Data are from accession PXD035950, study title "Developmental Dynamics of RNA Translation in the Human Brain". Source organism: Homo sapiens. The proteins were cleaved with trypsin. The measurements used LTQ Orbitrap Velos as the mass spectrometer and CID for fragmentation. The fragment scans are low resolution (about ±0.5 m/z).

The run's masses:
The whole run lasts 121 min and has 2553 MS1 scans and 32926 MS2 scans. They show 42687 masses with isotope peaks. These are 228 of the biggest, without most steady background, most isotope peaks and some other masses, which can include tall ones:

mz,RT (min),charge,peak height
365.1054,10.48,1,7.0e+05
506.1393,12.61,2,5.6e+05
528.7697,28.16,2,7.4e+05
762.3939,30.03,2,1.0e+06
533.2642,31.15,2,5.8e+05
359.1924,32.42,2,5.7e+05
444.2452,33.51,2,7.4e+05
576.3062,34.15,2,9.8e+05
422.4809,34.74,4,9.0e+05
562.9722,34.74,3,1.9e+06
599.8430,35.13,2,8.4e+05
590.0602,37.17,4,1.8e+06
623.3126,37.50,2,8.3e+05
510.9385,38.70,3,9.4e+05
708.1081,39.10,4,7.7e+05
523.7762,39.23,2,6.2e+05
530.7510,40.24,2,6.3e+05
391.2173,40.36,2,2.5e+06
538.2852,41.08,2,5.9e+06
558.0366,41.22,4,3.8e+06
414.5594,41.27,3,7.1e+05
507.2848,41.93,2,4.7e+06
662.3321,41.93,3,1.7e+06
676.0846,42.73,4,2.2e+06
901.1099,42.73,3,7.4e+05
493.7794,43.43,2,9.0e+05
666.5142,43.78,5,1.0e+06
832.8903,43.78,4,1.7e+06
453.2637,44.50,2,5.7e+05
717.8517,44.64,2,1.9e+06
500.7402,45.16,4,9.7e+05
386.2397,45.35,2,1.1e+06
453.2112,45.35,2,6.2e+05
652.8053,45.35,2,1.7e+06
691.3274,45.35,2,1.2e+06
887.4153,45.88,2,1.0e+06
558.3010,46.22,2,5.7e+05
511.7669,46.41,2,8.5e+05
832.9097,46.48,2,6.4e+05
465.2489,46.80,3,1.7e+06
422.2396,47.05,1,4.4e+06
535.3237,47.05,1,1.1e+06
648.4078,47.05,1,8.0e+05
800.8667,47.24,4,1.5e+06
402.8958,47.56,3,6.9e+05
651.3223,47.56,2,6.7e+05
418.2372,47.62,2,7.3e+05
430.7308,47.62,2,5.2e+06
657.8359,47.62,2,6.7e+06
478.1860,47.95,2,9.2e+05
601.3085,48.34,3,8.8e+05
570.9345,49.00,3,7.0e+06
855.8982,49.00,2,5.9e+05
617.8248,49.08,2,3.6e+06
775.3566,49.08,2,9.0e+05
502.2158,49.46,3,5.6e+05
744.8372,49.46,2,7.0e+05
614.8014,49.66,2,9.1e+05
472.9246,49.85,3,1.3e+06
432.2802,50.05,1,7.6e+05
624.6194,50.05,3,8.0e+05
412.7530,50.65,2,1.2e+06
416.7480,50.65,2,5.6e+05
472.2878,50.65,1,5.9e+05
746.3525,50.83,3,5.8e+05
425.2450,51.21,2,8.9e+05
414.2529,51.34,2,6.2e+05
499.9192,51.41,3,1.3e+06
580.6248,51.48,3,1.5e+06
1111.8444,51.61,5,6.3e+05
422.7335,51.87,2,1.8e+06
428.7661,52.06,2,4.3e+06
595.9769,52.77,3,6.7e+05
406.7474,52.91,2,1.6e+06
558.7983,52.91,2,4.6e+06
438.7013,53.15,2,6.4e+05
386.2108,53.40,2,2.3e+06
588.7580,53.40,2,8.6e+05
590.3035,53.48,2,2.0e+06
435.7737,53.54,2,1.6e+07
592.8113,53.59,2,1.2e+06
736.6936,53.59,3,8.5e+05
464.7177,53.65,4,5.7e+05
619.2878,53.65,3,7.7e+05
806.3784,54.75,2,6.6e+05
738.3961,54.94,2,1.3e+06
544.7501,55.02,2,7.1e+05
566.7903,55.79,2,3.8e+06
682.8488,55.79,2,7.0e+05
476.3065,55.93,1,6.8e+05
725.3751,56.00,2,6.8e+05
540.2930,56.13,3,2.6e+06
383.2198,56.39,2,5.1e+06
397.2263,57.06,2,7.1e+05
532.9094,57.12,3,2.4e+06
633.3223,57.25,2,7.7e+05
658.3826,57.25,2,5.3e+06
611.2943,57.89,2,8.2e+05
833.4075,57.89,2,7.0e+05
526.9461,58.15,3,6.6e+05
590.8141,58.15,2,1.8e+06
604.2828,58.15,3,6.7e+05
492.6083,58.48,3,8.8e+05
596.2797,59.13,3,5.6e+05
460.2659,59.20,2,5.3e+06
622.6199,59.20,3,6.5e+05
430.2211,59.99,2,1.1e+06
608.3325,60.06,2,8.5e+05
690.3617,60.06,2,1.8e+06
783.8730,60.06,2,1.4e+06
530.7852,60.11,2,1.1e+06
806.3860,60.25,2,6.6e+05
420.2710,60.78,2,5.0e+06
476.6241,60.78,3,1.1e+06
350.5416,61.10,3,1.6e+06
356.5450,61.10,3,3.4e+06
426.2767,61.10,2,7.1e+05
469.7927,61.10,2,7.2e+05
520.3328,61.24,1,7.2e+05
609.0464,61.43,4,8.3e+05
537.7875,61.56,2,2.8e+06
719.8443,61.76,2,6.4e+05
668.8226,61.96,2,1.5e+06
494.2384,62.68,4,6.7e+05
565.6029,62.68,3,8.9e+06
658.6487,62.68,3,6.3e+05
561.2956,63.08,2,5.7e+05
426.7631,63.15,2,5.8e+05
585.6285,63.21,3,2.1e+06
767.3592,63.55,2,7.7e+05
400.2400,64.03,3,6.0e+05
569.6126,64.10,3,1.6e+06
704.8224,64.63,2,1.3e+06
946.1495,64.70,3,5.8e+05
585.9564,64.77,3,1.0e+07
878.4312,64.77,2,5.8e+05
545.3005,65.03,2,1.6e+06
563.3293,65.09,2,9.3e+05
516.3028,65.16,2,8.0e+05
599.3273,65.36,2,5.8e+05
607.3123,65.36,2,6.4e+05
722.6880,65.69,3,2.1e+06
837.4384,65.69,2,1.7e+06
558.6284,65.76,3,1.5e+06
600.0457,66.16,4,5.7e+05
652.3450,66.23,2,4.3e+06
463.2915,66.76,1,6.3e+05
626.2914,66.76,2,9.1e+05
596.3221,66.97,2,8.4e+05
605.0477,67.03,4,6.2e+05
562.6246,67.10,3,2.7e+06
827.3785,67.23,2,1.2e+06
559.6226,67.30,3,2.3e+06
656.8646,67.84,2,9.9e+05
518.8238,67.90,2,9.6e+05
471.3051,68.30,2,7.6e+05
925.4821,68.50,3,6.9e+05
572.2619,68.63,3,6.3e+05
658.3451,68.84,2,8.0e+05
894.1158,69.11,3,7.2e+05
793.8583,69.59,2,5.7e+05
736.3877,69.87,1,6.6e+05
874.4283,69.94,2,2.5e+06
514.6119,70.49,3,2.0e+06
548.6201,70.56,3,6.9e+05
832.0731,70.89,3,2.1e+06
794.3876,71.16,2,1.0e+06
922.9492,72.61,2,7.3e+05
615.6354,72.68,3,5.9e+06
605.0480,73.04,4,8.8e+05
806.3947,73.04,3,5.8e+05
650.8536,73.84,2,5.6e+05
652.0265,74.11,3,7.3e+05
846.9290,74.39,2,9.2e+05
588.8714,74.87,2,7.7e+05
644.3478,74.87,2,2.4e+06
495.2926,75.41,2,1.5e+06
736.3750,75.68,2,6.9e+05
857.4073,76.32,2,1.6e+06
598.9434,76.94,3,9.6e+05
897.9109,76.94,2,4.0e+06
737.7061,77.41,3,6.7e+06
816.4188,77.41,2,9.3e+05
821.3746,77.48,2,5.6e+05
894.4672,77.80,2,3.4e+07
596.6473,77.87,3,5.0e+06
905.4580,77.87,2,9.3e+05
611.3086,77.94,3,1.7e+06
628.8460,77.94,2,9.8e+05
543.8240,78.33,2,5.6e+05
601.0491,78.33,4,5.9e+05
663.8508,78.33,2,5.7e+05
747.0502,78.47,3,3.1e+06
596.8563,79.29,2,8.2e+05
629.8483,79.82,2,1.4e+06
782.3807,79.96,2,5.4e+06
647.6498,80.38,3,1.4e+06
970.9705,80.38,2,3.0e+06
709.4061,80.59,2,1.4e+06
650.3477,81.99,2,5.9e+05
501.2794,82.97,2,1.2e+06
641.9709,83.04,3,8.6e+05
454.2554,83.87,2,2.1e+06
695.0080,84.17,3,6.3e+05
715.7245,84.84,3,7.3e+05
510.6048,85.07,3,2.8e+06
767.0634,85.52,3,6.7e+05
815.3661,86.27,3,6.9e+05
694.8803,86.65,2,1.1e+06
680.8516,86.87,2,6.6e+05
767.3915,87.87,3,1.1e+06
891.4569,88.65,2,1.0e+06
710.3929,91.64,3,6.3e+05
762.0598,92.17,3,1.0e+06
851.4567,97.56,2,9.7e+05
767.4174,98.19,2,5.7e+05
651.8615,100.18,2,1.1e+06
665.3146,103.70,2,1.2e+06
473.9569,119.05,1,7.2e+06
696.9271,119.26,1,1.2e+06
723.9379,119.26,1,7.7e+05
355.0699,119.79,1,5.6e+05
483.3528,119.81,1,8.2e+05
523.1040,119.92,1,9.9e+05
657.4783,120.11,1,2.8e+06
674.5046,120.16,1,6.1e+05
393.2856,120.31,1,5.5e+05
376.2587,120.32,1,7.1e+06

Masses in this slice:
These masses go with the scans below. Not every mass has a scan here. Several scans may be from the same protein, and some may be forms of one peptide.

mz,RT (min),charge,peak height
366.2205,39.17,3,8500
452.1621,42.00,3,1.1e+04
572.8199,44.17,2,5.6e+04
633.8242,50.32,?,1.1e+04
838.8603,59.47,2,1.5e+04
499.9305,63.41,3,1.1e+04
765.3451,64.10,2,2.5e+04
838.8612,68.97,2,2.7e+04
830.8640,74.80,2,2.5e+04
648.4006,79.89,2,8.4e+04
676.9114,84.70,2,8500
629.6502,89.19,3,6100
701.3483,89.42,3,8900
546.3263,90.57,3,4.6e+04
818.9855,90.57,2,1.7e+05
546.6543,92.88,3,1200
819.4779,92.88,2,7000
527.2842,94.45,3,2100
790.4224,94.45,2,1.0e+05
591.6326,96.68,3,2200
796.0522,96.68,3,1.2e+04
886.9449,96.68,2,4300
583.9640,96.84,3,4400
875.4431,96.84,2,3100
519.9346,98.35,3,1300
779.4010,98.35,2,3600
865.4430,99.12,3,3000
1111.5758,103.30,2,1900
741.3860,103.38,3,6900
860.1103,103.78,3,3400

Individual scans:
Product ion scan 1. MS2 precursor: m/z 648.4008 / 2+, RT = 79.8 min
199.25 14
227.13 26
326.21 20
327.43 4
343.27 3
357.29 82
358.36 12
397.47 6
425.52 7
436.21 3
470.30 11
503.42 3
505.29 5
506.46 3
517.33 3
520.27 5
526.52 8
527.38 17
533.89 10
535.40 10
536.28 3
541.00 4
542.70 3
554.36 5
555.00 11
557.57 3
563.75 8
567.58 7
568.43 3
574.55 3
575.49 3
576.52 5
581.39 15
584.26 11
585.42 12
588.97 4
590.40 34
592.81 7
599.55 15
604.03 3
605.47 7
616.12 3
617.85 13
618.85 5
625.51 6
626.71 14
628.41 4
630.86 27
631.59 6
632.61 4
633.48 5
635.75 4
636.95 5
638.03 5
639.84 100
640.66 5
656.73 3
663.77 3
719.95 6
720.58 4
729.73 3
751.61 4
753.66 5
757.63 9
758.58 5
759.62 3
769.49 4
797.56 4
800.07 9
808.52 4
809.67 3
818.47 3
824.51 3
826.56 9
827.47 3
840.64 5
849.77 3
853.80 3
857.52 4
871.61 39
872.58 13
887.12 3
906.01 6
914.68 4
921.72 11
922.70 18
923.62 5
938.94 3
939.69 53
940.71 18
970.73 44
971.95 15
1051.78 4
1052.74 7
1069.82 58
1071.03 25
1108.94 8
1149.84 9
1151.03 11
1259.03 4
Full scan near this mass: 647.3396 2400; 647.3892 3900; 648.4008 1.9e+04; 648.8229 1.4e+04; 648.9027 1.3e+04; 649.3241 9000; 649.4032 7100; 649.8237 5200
Ions assigned: 357.29 -> y3, 470.30 -> y4, 527.38 -> y5, 757.63 -> y7, 871.61 -> y8, 970.73 -> y9, 1069.82 -> y10, 535.40 -> y10^2, 227.13 -> b2, 326.21 -> b3, 425.52 -> b4, 769.49 -> b7, 826.56 -> b8, 939.69 -> b9, 1149.84 -> b11, 1051.78 -> y10-H2O, 1052.74 -> y10-NH3, 751.61 -> b7-H2O, 808.52 -> b8-H2O, 921.72 -> b9-H2O, 922.70 -> b9-NH3, 199.25 -> a2, 397.47 -> a4, 639.84 -> precursor-H2O^2, 358.36 -> y3 isotope, 758.58 -> y7 isotope, 827.47 -> b8 isotope, 872.58 -> y8 isotope, 923.62 -> b9-NH3 isotope, 940.71 -> b9 isotope
Top candidate: IIVVNTEGIPIK (prob. 0.99)
Protein: Dynein light chain roadblock-type 1 (DYNLRB1, Q9NP97)

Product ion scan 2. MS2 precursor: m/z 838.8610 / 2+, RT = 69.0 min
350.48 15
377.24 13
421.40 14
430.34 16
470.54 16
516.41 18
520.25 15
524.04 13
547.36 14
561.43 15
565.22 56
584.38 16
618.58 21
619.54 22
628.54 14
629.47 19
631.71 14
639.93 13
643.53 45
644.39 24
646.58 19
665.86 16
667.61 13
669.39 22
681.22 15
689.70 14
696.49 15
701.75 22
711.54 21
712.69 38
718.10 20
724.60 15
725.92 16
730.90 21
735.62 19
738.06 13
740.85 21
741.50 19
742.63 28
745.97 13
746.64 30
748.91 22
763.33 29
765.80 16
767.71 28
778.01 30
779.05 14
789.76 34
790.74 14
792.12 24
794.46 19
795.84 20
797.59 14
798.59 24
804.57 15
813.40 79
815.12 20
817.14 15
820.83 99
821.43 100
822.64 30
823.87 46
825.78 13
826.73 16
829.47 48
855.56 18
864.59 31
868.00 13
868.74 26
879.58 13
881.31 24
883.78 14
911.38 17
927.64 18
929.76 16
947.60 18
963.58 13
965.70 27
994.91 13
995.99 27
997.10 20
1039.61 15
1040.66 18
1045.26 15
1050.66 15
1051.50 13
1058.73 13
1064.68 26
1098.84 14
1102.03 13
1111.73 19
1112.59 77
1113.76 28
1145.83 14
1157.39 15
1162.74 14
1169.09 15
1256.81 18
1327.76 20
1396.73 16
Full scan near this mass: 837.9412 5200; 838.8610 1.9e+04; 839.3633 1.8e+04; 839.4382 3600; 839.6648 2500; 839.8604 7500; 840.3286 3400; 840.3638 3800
Ions assigned: 421.40 -> y4, 584.38 -> y5, 813.40 -> y7, 1112.59 -> y10, 565.22 -> b5, 763.33 -> b7, 864.59 -> b8, 829.47 -> precursor-H2O^2, 1113.76 -> y10 isotope
Top candidate: STM(ox)DNPTTTQYASLM (prob. 0.98)
Protein: Dynein light chain roadblock-type 1 (DYNLRB1, Q9NP97)

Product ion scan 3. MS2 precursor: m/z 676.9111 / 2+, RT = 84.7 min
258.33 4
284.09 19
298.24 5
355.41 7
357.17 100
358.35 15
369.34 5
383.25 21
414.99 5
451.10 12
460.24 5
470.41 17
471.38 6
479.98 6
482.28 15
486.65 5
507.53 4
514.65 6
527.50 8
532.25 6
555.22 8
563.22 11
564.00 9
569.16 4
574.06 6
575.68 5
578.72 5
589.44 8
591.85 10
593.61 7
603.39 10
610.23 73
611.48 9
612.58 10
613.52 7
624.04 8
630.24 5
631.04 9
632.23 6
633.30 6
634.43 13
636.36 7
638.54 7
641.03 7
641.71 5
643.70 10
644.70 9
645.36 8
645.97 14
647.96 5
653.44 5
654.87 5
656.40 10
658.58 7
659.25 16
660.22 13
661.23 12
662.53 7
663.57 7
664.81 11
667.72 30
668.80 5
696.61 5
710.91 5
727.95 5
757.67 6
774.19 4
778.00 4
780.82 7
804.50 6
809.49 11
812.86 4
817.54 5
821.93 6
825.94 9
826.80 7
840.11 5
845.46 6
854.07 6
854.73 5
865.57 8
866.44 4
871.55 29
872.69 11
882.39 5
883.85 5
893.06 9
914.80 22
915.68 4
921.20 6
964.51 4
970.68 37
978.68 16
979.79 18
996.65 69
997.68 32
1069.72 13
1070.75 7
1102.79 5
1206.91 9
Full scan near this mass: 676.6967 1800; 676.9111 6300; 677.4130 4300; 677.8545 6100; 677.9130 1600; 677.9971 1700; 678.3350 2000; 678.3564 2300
Against scan 1, this peptide measures about 57.02 Da heavier. Shared peaks include scan 1's y3, y4, y5, y8, y9 and y10. Shifted by that mass: that scan's b2 to 284.09 (b3 here), b3 to 383.25 (b4 here), b4 to 482.28 (b5 here), b9 to 996.65 (b10 here), b11 to 1206.91 (b12 here).
Ions assigned: 357.17 -> y3, 470.41 -> y4, 527.50 -> y5, 656.40 -> y6, 871.55 -> y8, 970.68 -> y9, 1069.72 -> y10, 591.85 -> y11^2, 284.09 -> b3, 383.25 -> b4, 482.28 -> b5, 996.65 -> b10, 1206.91 -> b12, 638.54 -> y6-H2O, 809.49 -> b8-NH3, 865.57 -> b9-H2O, 978.68 -> b10-H2O, 355.41 -> a4, 667.72 -> precursor-H2O^2, 358.35 -> y3 isotope, 471.38 -> y4 isotope, 872.69 -> y8 isotope, 997.68 -> b10 isotope, 1070.75 -> y10 isotope
Top candidate: GIIVVNTEGIPIK (prob. 0.99)
Protein: Dynein light chain roadblock-type 1 (DYNLRB1, Q9NP97)

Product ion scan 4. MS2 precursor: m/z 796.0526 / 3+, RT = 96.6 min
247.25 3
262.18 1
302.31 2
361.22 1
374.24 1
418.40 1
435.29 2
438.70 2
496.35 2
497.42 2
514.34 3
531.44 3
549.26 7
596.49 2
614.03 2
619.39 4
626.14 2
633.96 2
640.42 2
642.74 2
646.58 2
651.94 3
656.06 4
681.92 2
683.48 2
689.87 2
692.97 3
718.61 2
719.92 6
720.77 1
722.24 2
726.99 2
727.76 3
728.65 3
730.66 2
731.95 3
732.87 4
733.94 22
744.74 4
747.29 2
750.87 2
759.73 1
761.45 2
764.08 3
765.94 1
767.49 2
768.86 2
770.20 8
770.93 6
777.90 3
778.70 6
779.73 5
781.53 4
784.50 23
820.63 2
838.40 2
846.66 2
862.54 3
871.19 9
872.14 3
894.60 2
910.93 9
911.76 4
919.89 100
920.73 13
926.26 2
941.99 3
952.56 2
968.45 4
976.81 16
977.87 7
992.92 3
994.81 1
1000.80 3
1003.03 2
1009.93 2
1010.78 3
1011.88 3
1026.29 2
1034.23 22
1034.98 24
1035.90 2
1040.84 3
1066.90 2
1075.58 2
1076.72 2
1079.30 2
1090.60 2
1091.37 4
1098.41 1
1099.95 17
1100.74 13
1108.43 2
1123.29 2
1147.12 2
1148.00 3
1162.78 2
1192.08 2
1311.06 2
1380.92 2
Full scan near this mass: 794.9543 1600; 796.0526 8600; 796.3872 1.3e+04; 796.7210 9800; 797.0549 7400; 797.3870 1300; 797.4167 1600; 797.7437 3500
Ions assigned: 1075.58 -> y9, 770.20 -> y13^2, 871.19 -> y15^2, 919.89 -> y16^2, 976.81 -> y17^2, 1034.23 -> y18^2, 1099.95 -> y19^2, 549.26 -> b5, 747.29 -> b7, 910.93 -> y16-NH3^2 or y16-H2O^2, 1076.72 -> y9 isotope
Top candidate: STMDNPTTTQYASLMHSFILK (prob. 0.99)
Protein: Dynein light chain roadblock-type 1 (DYNLRB1, Q9NP97)

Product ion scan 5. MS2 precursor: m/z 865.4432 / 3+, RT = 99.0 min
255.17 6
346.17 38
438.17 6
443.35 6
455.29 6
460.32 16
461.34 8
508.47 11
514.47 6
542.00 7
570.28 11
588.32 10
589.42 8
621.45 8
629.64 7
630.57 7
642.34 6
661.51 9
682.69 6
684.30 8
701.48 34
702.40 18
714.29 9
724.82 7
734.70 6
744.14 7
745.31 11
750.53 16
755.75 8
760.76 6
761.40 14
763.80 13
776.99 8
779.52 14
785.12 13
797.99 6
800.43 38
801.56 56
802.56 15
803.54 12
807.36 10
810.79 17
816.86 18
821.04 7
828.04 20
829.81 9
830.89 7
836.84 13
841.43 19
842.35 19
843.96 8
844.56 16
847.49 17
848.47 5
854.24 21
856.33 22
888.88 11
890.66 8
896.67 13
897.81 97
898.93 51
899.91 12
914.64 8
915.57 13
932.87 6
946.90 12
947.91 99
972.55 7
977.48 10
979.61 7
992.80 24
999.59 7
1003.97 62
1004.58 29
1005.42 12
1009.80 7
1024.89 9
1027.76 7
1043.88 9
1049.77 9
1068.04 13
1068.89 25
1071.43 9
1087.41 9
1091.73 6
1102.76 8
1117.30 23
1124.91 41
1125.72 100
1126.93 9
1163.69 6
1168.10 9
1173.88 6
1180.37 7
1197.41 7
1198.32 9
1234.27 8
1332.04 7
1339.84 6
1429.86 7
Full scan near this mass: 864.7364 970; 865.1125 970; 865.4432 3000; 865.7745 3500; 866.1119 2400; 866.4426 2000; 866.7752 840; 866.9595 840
Ions assigned: 346.17 -> y3, 460.32 -> y4, 588.32 -> y5, 701.48 -> y6, 800.43 -> y7, 896.67 -> y15^2, 508.47 -> b9^2, 785.12 -> b13^2, 841.43 -> b14^2, 897.81 -> b15^2, 947.91 -> b16^2, 1003.97 -> b17^2, 1068.04 -> b18^2, 1124.91 -> b19^2, 570.28 -> y5-H2O, 684.30 -> y6-NH3, 702.40 -> y6 isotope
Top candidate: KN(deam)EIM(ox)VAPDKDYFLIVIQNPTE (prob. 0.90)
Protein: Dynein light chain roadblock-type 1 (DYNLRB1, Q9NP97)

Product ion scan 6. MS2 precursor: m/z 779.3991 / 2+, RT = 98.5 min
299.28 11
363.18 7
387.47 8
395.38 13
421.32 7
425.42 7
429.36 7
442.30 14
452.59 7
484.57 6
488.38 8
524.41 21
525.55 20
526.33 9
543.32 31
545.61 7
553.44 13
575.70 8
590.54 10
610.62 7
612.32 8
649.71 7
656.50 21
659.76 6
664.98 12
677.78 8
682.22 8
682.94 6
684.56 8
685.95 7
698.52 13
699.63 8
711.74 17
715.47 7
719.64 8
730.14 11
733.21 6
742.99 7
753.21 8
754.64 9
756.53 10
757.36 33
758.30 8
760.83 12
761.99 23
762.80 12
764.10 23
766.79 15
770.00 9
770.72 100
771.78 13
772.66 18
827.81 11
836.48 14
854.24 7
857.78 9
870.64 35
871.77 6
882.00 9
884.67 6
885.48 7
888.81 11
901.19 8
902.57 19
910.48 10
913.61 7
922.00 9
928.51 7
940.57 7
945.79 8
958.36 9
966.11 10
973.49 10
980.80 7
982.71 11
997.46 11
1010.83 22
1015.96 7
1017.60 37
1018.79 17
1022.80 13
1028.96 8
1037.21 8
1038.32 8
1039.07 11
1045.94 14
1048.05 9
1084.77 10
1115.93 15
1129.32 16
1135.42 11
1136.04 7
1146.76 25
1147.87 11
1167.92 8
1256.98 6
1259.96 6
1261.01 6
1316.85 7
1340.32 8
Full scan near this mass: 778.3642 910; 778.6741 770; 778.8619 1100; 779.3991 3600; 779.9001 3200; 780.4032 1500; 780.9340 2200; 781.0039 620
Ions assigned: 442.30 -> y4, 543.32 -> y5, 656.50 -> y6, 870.64 -> y8, 1017.60 -> y9, 1146.76 -> y10, 715.47 -> y13^2, 299.28 -> b3, 902.57 -> b8, 395.38 -> b4-NH3, 524.41 -> b5-NH3, 884.67 -> b8-H2O, 885.48 -> b8-NH3, 770.72 -> precursor-H2O^2, 871.77 -> y8 isotope, 1018.79 -> y9 isotope, 1147.87 -> y10 isotope
Top candidate: QGLLEFVDITATNH (prob. 0.99)
Protein: Glutaredoxin-1 (GLRX, P35754)

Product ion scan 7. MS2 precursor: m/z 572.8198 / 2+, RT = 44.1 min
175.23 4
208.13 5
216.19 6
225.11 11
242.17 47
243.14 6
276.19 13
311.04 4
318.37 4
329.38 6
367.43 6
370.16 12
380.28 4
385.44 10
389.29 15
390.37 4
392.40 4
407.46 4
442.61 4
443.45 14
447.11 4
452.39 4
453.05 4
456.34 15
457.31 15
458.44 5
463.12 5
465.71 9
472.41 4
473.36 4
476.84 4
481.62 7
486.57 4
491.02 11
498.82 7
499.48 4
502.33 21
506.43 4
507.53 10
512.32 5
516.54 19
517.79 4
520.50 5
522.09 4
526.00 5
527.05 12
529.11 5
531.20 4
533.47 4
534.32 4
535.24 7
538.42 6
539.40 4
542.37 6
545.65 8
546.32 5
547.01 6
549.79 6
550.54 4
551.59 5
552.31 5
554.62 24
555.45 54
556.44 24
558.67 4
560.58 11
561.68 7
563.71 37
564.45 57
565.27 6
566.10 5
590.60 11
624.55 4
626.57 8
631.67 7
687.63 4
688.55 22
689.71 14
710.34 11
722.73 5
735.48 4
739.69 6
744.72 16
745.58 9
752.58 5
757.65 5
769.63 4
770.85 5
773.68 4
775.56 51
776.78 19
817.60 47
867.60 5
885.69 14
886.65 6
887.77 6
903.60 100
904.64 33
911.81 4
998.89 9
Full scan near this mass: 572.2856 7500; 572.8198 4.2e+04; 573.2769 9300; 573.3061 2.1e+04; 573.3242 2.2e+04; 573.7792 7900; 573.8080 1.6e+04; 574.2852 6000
Ions assigned: 175.23 -> y1, 276.19 -> y2, 389.29 -> y3, 502.33 -> y4, 688.55 -> y6, 775.56 -> y7, 903.60 -> y8, 516.54 -> y9^2, 242.17 -> b2, 370.16 -> b3, 457.31 -> b4, 443.45 -> y8-H2O^2, 225.11 -> b2-NH3, 563.71 -> precursor-H2O^2, 390.37 -> y3 isotope, 458.44 -> b4 isotope, 904.64 -> y8 isotope
Top candidate: LQQSGELLTR (prob. 0.99)
Protein: Glutaredoxin-1 (GLRX, P35754)

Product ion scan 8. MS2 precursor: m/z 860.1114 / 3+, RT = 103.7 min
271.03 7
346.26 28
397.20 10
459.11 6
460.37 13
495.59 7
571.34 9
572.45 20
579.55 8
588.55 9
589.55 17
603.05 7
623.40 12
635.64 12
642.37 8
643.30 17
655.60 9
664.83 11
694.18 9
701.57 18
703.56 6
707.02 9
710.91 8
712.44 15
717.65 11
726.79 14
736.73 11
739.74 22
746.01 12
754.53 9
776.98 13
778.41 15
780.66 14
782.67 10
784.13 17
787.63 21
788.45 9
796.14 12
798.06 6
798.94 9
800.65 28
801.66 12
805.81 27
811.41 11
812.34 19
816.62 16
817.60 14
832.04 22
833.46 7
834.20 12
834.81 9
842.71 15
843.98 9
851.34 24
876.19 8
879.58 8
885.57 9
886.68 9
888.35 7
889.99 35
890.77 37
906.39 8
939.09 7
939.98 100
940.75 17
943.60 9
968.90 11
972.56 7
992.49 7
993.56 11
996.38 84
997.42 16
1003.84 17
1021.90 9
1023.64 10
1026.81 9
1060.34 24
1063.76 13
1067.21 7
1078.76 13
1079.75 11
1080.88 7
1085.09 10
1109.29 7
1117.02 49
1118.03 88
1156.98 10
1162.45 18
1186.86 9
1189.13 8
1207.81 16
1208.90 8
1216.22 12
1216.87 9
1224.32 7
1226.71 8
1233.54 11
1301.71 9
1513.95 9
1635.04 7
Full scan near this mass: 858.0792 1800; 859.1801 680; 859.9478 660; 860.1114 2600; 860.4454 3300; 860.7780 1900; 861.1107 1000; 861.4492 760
Relative to scan 5, this peptide measures about 16.00 Da lighter. Recurring here: scan 5's y3, y4, y5, y6 and y7. Shifted by that mass, divided by the ion's charge: that scan's b13^2 to 776.98, b14^2 to 833.46, b15^2 to 889.99, b16^2 to 939.98, b17^2 to 996.38.
Ions assigned: 346.26 -> y3, 460.37 -> y4, 588.55 -> y5, 701.57 -> y6, 800.65 -> y7, 1026.81 -> y9, 787.63 -> b7, 703.56 -> b12^2, 776.98 -> b13^2, 833.46 -> b14^2, 889.99 -> b15^2, 939.98 -> b16^2, 996.38 -> b17^2, 664.83 -> b17^3, 1060.34 -> b18^2, 1117.02 -> b19^2, 1216.22 -> b21^2, 571.34 -> y5-NH3, 788.45 -> b7 isotope, 801.66 -> y7 isotope
Top candidate: KN(deam)EIMVAPDKDYFLIVIQNPTE (prob. 0.80)
Protein: Dynein light chain roadblock-type 1 (DYNLRB1, Q9NP97), if the peptide is right

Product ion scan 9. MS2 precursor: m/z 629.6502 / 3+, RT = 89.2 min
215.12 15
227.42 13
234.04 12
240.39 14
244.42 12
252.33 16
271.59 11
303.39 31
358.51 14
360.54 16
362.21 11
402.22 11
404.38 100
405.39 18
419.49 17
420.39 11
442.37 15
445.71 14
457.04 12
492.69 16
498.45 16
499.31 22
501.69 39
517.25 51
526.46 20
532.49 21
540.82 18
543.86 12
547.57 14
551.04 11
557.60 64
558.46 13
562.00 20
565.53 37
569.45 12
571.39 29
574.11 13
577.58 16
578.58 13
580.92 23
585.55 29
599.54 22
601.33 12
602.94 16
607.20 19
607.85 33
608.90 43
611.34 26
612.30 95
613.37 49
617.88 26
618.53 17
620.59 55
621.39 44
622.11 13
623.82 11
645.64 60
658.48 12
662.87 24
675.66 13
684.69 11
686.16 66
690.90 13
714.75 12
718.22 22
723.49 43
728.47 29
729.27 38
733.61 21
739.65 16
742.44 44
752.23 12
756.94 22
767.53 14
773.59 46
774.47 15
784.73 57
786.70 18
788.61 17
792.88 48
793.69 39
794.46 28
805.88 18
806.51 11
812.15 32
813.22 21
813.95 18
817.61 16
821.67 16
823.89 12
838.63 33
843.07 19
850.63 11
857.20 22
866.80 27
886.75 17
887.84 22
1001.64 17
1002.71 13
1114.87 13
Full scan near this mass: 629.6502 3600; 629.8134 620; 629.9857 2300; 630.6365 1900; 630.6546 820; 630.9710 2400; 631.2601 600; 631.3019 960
Ions assigned: 303.39 -> y3, 404.38 -> y4, 517.25 -> y5, 645.64 -> y6, 773.59 -> y7, 886.75 -> y8, 723.49 -> b6, 838.63 -> b7, 1001.64 -> b8, 501.69 -> b8^2, 622.11 -> b10^2, 686.16 -> b11^2, 742.44 -> b12^2, 792.88 -> b13^2, 821.67 -> b14^2, 857.20 -> b15^2, 405.39 -> y4 isotope, 774.47 -> y7 isotope, 1002.71 -> b8 isotope
Top candidate: HTNEIQDYLQQLTGAR (prob. 0.99)
Protein: Glutaredoxin-1 (GLRX, P35754)

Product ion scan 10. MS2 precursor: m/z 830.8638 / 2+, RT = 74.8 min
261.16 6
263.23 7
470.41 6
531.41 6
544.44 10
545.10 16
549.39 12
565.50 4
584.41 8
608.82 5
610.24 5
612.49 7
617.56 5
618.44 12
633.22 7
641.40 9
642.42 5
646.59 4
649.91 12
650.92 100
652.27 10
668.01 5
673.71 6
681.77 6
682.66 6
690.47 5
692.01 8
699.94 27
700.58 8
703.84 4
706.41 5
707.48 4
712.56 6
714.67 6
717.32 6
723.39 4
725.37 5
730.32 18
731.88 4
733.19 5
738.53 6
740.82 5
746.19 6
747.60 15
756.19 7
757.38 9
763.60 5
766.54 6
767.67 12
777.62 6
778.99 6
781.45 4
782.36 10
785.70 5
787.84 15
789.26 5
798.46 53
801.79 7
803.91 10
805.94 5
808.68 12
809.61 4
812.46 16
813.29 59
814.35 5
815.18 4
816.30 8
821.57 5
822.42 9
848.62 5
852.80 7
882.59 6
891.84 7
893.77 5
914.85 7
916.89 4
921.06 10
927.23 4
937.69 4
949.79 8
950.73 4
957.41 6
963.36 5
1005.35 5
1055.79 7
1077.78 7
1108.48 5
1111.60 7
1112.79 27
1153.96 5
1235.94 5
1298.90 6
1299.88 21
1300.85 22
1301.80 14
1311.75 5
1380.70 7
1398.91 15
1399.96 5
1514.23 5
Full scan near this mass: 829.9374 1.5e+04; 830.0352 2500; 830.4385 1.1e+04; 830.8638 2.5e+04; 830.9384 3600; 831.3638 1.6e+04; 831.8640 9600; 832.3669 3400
Relative to scan 2, this peptide measures about 15.99 Da lighter. Shared peaks include scan 2's y5, y7 and y10. Shifted by that mass: scan 2's b5 to 549.39, b7 to 747.60, b8 to 848.62.
Ions assigned: 263.23 -> y2, 584.41 -> y5, 712.56 -> y6, 813.29 -> y7, 1112.79 -> y10, 549.39 -> b5, 646.59 -> b6, 747.60 -> b7, 848.62 -> b8, 949.79 -> b9, 1077.78 -> b10, 1311.75 -> b12, 1398.91 -> b13, 531.41 -> b5-H2O, 1380.70 -> b13-H2O, 618.44 -> a6, 814.35 -> y7 isotope, 950.73 -> b9 isotope, 1399.96 -> b13 isotope
Top candidate: STMDNPTTTQYASLM (prob. 0.99)
Protein: Dynein light chain roadblock-type 1 (DYNLRB1, Q9NP97)

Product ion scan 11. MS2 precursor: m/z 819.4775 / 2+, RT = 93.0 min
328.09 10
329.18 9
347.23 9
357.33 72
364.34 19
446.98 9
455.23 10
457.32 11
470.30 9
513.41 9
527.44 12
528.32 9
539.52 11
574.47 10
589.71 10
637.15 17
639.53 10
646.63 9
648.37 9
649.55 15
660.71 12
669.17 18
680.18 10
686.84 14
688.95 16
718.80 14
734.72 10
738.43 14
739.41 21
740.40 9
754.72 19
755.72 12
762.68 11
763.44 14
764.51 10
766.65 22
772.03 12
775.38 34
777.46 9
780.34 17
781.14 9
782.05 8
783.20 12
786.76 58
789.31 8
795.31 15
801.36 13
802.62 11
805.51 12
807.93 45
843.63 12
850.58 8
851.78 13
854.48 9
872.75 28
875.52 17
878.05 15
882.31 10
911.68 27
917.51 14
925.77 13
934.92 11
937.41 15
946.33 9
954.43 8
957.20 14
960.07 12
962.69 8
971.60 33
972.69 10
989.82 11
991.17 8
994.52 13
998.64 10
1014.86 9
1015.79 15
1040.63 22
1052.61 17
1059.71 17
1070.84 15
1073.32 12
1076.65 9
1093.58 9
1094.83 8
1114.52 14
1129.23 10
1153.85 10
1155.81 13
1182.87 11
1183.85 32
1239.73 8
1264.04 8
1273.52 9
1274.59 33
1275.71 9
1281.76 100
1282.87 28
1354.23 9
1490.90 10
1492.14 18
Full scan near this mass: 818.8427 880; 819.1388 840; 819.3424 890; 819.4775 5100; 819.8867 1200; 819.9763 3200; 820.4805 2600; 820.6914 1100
Against scan 3, the neutral mass is about 285.13 Da heavier. The peaks in common include scan 3's y3, y4 and y5. Shifted by that mass: scan 3's b10 to 1281.76 (b13 here), b12 to 1492.14 (b15 here).
Ions assigned: 357.33 -> y3, 470.30 -> y4, 527.44 -> y5, 872.75 -> y8, 971.60 -> y9, 1070.84 -> y10, 1183.85 -> y11, 455.23 -> b5, 766.65 -> b8, 1281.76 -> b13, 1492.14 -> b15, 649.55 -> b7-H2O, 639.53 -> a7 or y6-NH3, 972.69 -> y9 isotope, 1282.87 -> b13 isotope
Top candidate: GVQGIIVVN(deam)TEGIPIK (prob. 0.95)
Protein: Dynein light chain roadblock-type 1 (DYNLRB1, Q9NP97)

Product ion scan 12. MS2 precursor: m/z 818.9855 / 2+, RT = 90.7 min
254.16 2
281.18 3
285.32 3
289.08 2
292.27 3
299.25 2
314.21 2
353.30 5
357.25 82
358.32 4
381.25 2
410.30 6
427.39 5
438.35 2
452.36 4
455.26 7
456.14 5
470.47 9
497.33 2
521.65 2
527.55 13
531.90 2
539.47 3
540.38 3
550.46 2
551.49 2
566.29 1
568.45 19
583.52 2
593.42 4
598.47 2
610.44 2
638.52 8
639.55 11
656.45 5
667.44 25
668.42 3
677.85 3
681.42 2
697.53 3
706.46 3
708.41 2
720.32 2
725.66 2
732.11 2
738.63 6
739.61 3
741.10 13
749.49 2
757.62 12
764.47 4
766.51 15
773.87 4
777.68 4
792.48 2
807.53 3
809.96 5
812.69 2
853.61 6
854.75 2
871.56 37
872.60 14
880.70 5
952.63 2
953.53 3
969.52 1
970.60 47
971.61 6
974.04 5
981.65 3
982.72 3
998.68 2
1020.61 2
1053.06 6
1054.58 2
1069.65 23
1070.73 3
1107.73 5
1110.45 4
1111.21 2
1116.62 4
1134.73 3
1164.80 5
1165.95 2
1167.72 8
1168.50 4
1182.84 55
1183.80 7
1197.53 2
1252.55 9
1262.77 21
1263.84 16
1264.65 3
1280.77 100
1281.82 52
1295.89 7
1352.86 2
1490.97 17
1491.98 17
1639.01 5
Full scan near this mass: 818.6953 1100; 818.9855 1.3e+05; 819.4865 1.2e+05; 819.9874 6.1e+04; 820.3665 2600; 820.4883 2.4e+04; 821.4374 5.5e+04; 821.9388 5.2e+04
Against scan 11, this peptide measures about 0.98 Da lighter. The peaks in common include scan 11's b5, b8, y3, y4 and y5.
Ions assigned: 357.25 -> y3, 470.47 -> y4, 527.55 -> y5, 656.45 -> y6, 757.62 -> y7, 871.56 -> y8, 970.60 -> y9, 1069.65 -> y10, 1182.84 -> y11, 1295.89 -> y12, 1352.86 -> y13, 741.10 -> y14^2, 285.32 -> b3, 455.26 -> b5, 568.45 -> b6, 667.44 -> b7, 766.51 -> b8, 880.70 -> b9, 981.65 -> b10, 1167.72 -> b12, 1280.77 -> b13, 1490.97 -> b15, 452.36 -> y4-H2O, 638.52 -> y6-H2O, 853.61 -> y8-H2O, 952.63 -> y9-H2O, 1164.80 -> y11-H2O, 438.35 -> b5-NH3, 550.46 -> b6-H2O, 749.49 -> b8-NH3, 1262.77 -> b13-H2O, 540.38 -> a6, 639.55 -> a7 or y12-H2O^2, 358.32 -> y3 isotope, 668.42 -> b7 isotope, 854.75 -> y8-H2O isotope, 872.60 -> y8 isotope, 971.61 -> y9 isotope, 1070.73 -> y10 isotope, 1165.95 -> y11-H2O isotope, 1183.80 -> y11 isotope, 1263.84 -> b13-H2O isotope, 1281.82 -> b13 isotope, 1491.98 -> b15 isotope
Top candidate: GVQGIIVVNTEGIPIK (prob. 0.99)
Protein: Dynein light chain roadblock-type 1 (DYNLRB1, Q9NP97)

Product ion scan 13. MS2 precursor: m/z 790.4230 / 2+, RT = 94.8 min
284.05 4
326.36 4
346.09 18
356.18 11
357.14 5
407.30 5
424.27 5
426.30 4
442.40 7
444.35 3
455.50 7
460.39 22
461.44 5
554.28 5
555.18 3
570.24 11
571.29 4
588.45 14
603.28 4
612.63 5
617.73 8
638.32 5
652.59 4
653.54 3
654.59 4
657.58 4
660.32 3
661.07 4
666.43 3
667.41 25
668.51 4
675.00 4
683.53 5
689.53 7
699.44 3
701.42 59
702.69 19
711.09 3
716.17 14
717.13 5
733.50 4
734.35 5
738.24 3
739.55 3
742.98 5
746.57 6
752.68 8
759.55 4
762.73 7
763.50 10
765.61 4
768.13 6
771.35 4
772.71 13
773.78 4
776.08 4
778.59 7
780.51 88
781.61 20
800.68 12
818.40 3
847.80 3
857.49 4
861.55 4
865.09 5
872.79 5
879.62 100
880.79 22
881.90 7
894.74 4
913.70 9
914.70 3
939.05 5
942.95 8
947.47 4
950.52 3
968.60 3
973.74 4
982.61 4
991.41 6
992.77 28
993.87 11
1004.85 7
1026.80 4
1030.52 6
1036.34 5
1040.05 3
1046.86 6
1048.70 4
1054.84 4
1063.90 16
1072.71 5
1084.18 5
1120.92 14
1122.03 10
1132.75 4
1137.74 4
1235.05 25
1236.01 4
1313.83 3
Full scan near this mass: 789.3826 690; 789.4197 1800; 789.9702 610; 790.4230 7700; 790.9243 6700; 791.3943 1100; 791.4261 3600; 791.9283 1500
Compared with scan 5, this peptide measures about 1014.48 Da lighter. Shared peaks include that scan's y3, y4, y5, y6 and y7.
Ions assigned: 346.09 -> y3, 460.39 -> y4, 588.45 -> y5, 701.42 -> y6, 800.68 -> y7, 913.70 -> y8, 1026.80 -> y9, 407.30 -> b3, 667.41 -> b5, 780.51 -> b6, 879.62 -> b7, 992.77 -> b8, 1120.92 -> b9, 1235.05 -> b10, 442.40 -> y4-H2O, 683.53 -> y6-H2O, 763.50 -> b6-NH3, 1313.83 -> b11-H2O, 461.44 -> y4 isotope, 668.51 -> b5 isotope, 880.79 -> b7 isotope, 914.70 -> y8 isotope, 993.87 -> b8 isotope, 1122.03 -> b9 isotope, 1236.01 -> b10 isotope
Top candidate: KDYFLIVIQNPTE (prob. 0.99)
Protein: Dynein light chain roadblock-type 1 (DYNLRB1, Q9NP97)

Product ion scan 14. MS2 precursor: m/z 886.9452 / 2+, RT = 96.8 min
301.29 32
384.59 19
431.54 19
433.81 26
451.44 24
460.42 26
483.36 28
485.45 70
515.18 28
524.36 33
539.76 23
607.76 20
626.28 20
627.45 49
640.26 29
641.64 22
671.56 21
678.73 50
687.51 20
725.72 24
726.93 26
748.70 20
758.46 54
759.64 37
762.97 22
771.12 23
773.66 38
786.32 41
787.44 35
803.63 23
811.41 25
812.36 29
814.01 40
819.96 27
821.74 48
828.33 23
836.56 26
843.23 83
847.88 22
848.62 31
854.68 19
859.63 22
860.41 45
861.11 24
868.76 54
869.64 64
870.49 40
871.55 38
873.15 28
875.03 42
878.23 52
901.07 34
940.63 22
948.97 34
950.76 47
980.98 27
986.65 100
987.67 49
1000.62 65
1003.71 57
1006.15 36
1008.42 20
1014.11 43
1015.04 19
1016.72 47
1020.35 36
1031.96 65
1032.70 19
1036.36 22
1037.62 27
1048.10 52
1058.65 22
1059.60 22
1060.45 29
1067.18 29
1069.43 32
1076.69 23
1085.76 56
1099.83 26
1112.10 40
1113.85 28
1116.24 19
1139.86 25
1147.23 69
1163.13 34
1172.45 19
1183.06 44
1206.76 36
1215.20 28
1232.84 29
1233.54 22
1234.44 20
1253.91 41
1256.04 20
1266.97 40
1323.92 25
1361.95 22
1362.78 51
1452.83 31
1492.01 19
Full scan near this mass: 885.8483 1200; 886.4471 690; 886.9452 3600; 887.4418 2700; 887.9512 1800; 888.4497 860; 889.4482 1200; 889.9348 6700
Relative to scan 6, the neutral mass is about 215.09 Da heavier. Shifted by that mass: scan 6's y5 to 758.46 (y7 here), y8 to 1085.76 (y10 here), y9 to 1232.84 (y11 here), y10 to 1361.95 (y12 here).
Ions assigned: 485.45 -> y4, 758.46 -> y7, 986.65 -> y9, 1085.76 -> y10, 1232.84 -> y11, 1361.95 -> y12, 524.36 -> b5-NH3, 671.56 -> b6-NH3, 1099.83 -> b10-NH3, 878.23 -> precursor-H2O^2, 987.67 -> y9 isotope
Top candidate: QGLLEFVDITATNHTN (prob. 0.99)
Protein: Glutaredoxin-1 (GLRX, P35754)

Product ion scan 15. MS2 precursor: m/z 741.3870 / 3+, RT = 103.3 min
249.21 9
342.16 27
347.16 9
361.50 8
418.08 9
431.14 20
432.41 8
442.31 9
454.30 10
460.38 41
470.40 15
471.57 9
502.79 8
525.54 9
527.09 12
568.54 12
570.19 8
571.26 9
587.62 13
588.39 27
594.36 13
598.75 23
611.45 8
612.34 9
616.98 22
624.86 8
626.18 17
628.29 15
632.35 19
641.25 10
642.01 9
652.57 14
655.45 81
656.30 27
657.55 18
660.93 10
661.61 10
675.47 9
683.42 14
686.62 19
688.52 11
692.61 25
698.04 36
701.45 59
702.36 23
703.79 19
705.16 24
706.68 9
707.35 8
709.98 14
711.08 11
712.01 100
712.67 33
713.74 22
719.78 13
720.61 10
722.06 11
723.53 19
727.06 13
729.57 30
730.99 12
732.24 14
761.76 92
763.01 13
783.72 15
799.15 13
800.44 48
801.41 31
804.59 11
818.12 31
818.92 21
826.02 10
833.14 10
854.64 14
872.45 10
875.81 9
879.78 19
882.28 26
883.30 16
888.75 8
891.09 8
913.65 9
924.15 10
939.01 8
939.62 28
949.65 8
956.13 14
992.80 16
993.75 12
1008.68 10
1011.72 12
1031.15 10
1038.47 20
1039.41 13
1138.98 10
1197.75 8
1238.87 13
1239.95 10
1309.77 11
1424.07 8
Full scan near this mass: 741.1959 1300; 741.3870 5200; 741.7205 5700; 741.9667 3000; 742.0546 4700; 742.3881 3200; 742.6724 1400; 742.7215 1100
Compared with scan 5, this peptide measures about 372.17 Da lighter. Shared peaks include that scan's y4, y5, y6 and y7. Moved by the same mass, divided by the ion's charge: scan 5's b14^2 to 655.45 (b11^2 here), b15^2 to 712.01 (b12^2 here), b16^2 to 761.76 (b13^2 here), b17^2 to 818.12 (b14^2 here), b18^2 to 882.28 (b15^2 here).
Ions assigned: 249.21 -> y2, 460.38 -> y4, 588.39 -> y5, 701.45 -> y6, 800.44 -> y7, 913.65 -> y8, 525.54 -> b9^2, 1309.77 -> b11, 655.45 -> b11^2, 712.01 -> b12^2, 761.76 -> b13^2, 818.12 -> b14^2, 882.28 -> b15^2, 939.01 -> b16^2, 1038.47 -> b18^2, 442.31 -> y4-H2O, 683.42 -> y6-H2O, 702.36 -> y6 isotope, 801.41 -> y7 isotope
Top candidate: IM(ox)VAPDKDYFLIVIQNPTE (prob. 0.99)
Protein: Dynein light chain roadblock-type 1 (DYNLRB1, Q9NP97)

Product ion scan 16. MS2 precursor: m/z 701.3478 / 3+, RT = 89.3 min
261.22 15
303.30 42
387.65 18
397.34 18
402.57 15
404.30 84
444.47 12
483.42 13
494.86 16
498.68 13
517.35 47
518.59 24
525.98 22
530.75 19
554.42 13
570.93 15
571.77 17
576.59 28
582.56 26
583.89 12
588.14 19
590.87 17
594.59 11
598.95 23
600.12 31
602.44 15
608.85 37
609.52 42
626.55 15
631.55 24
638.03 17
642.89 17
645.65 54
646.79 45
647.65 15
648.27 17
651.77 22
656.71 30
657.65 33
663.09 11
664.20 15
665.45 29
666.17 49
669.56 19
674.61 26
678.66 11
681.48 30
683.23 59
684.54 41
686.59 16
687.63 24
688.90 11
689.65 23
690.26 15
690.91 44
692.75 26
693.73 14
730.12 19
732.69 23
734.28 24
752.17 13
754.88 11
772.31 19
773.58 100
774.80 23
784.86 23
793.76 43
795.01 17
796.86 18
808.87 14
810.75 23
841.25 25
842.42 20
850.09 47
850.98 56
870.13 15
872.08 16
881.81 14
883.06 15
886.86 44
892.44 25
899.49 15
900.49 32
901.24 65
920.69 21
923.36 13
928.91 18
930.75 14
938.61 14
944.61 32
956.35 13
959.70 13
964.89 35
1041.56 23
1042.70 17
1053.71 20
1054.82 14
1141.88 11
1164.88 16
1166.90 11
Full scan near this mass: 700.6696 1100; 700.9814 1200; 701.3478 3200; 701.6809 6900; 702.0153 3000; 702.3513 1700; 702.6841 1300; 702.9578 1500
Against scan 9, the neutral mass is about 215.09 Da heavier. Recurring here: scan 9's y3, y4, y5, y6, y7 and y8. Moved by the same mass, divided by the ion's charge: scan 9's b6 to 938.61 (b8 here), b7 to 1053.71 (b9 here), b8^2 to 608.85 (b10^2 here), b11^2 to 793.76 (b13^2 here), b12^2 to 850.09 (b14^2 here).
Ions assigned: 303.30 -> y3, 404.30 -> y4, 517.35 -> y5, 645.65 -> y6, 773.58 -> y7, 886.86 -> y8, 938.61 -> b8, 1053.71 -> b9, 608.85 -> b10^2, 665.45 -> b11^2, 793.76 -> b13^2, 850.09 -> b14^2, 900.49 -> b15^2, 964.89 -> b17^2, 1054.82 -> b9 isotope
Top candidate: TNHTNEIQDYLQQLTGAR (prob. 0.99)
Protein: Glutaredoxin-1 (GLRX, P35754)

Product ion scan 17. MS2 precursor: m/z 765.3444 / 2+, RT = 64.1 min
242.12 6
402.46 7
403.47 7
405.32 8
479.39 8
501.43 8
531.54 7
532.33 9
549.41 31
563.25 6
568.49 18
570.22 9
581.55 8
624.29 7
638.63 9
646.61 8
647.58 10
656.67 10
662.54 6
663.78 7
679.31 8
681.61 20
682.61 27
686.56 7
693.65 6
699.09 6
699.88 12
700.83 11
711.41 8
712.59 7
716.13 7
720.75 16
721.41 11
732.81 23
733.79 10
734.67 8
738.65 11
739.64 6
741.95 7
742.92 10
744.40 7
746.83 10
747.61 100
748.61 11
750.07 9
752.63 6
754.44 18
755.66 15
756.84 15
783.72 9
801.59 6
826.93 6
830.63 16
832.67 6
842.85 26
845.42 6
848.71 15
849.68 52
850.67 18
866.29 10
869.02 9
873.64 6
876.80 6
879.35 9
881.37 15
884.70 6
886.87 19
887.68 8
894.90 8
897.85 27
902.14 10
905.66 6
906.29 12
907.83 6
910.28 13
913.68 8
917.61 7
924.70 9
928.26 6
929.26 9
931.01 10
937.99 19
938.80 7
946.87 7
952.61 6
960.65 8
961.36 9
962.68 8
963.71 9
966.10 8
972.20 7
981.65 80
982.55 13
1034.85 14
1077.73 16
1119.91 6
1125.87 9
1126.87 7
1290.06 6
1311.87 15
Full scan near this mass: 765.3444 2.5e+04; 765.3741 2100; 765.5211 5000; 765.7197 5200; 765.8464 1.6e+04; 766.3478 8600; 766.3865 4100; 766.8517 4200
Relative to scan 10, this peptide measures about 131.04 Da lighter. The peaks in common include scan 10's b5, b6, b7, b8, b10 and b12. Moved by the same mass: that scan's y6 to 581.55 (y5 here), y7 to 682.61 (y6 here), y10 to 981.65 (y9 here).
Ions assigned: 581.55 -> y5, 682.61 -> y6, 783.72 -> y7, 884.70 -> y8, 981.65 -> y9, 549.41 -> b5, 646.61 -> b6, 747.61 -> b7, 848.71 -> b8, 1077.73 -> b10, 1311.87 -> b12, 963.71 -> y9-H2O, 531.54 -> b5-H2O, 532.33 -> b5-NH3, 830.63 -> b8-H2O, 748.61 -> b7 isotope, 982.55 -> y9 isotope
Top candidate: STMDNPTTTQYASL (prob. 0.99)
Protein: Dynein light chain roadblock-type 1 (DYNLRB1, Q9NP97)

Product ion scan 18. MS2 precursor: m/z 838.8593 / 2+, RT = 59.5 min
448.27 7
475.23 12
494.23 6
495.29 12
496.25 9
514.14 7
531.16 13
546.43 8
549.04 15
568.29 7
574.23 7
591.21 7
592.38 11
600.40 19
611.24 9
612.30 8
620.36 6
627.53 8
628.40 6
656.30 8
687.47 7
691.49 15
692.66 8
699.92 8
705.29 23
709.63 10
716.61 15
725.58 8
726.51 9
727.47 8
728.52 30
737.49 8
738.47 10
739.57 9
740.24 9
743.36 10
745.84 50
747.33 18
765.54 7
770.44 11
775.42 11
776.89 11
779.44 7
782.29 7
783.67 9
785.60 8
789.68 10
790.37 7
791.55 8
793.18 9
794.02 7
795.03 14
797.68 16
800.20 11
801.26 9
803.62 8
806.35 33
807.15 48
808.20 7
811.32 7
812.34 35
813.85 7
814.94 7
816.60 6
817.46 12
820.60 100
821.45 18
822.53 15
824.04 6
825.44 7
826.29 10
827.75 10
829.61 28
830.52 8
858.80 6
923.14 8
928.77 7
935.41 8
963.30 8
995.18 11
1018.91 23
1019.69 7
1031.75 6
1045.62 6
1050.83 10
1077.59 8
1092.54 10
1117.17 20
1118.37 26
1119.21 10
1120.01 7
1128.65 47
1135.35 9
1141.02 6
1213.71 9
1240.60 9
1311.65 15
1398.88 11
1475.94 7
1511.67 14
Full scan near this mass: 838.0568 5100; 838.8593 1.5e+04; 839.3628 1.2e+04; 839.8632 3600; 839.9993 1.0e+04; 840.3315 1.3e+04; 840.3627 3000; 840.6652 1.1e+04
Against scan 10, the neutral mass is about 15.99 Da heavier. The peaks in common include scan 10's b7, b10, b12 and b13. Shifted by that mass: scan 10's y5 to 600.40, y6 to 728.52, y7 to 829.61, y10 to 1128.65.
Ions assigned: 600.40 -> y5, 728.52 -> y6, 829.61 -> y7, 1031.75 -> y9, 1128.65 -> y10, 747.33 -> b7, 1077.59 -> b10, 1240.60 -> b11, 1311.65 -> b12, 1398.88 -> b13, 1511.67 -> b14, 811.32 -> y7-H2O, 531.16 -> b5-H2O, 830.52 -> y7 isotope
Top candidate: STMDNPTTTQYASLM(ox) (prob. 0.99)
Protein: Dynein light chain roadblock-type 1 (DYNLRB1, Q9NP97)

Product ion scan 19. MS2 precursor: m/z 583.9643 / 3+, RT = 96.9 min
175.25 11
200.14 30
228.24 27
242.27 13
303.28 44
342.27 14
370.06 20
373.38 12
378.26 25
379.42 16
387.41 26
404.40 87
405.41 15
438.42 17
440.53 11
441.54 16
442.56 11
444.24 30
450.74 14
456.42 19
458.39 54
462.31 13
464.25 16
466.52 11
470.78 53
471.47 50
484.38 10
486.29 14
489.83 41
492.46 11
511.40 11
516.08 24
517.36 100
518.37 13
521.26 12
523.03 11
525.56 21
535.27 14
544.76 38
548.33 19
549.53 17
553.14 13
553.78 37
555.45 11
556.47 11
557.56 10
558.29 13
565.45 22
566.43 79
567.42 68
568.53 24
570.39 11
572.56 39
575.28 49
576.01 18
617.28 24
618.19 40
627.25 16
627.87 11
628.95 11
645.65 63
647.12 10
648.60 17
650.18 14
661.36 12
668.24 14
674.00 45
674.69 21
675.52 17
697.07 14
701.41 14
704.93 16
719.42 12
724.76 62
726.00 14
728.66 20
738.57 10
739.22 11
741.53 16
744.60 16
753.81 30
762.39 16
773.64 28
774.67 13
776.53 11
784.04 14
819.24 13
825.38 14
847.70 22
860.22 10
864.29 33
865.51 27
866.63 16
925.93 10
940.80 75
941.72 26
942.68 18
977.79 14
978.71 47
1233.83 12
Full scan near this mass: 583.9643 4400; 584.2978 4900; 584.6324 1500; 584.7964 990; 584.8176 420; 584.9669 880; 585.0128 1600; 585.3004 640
Relative to scan 9, this peptide measures about 137.06 Da lighter. The peaks in common include that scan's y3, y4, y5, y6 and y7. Shifted by that mass, divided by the ion's charge: that scan's b7 to 701.41 (b6 here), b12^2 to 674.00 (b11^2 here), b13^2 to 724.76 (b12^2 here).
Ions assigned: 175.25 -> y1, 303.28 -> y3, 404.40 -> y4, 517.36 -> y5, 645.65 -> y6, 773.64 -> y7, 444.24 -> y8^2, 525.56 -> y9^2, 647.12 -> y11^2, 825.38 -> y14^2, 458.39 -> b4, 701.41 -> b6, 1233.83 -> b10, 674.00 -> b11^2, 724.76 -> b12^2, 387.41 -> y7^2 or y4-NH3, 405.41 -> y4 isotope, 518.37 -> y5 isotope, 774.67 -> y7 isotope
Top candidate: TNEIQDYLQQLTGAR (prob. 0.99)
Protein: Glutaredoxin-1 (GLRX, P35754)

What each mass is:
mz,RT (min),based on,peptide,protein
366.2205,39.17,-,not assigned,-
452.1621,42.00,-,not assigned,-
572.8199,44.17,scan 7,LQQSGELLTR,GLRX
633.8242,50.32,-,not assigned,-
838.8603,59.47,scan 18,STMDNPTTTQYASLM(ox),DYNLRB1
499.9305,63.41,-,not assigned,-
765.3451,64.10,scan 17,STMDNPTTTQYASL,DYNLRB1
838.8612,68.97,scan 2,STM(ox)DNPTTTQYASLM,DYNLRB1
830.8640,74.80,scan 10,STMDNPTTTQYASLM,DYNLRB1
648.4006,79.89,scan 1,IIVVNTEGIPIK,DYNLRB1
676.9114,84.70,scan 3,GIIVVNTEGIPIK,DYNLRB1
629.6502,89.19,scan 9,HTNEIQDYLQQLTGAR,GLRX
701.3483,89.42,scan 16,TNHTNEIQDYLQQLTGAR,GLRX
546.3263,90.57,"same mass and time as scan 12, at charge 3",GVQGIIVVNTEGIPIK,DYNLRB1
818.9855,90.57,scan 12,GVQGIIVVNTEGIPIK,DYNLRB1
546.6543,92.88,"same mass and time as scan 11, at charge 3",GVQGIIVVN(deam)TEGIPIK,DYNLRB1
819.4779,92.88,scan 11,GVQGIIVVN(deam)TEGIPIK,DYNLRB1
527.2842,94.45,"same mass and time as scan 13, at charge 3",KDYFLIVIQNPTE,DYNLRB1
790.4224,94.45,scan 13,KDYFLIVIQNPTE,DYNLRB1
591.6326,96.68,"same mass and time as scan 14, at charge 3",QGLLEFVDITATNHTN,GLRX
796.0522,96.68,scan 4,STMDNPTTTQYASLMHSFILK,DYNLRB1
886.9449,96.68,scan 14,QGLLEFVDITATNHTN,GLRX
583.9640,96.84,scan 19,TNEIQDYLQQLTGAR,GLRX
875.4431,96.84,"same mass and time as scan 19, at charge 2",TNEIQDYLQQLTGAR,GLRX
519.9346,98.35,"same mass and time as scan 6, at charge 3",QGLLEFVDITATNH,GLRX
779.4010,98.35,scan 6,QGLLEFVDITATNH,GLRX
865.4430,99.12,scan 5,KN(deam)EIM(ox)VAPDKDYFLIVIQNPTE,DYNLRB1
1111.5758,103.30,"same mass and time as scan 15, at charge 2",IM(ox)VAPDKDYFLIVIQNPTE,DYNLRB1
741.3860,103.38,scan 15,IM(ox)VAPDKDYFLIVIQNPTE,DYNLRB1
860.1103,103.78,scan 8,KN(deam)EIMVAPDKDYFLIVIQNPTE (uncertain),"DYNLRB1, if the peptide is right"

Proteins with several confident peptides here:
- Scans 1, 2, 3, 4, 5, 10, 11, 12, 13, 15, 17 and 18: 9 peptides of Dynein light chain roadblock-type 1 (DYNLRB1, Q9NP97). These scans cover residues 16-52 and 75-96 of its 96 residues. Scan 8 may belong here too.
- Scans 6, 7, 9, 14, 16 and 19: 6 peptides of Glutaredoxin-1 (GLRX, P35754). These scans cover residues 40-68 and 89-98 of its 106 residues.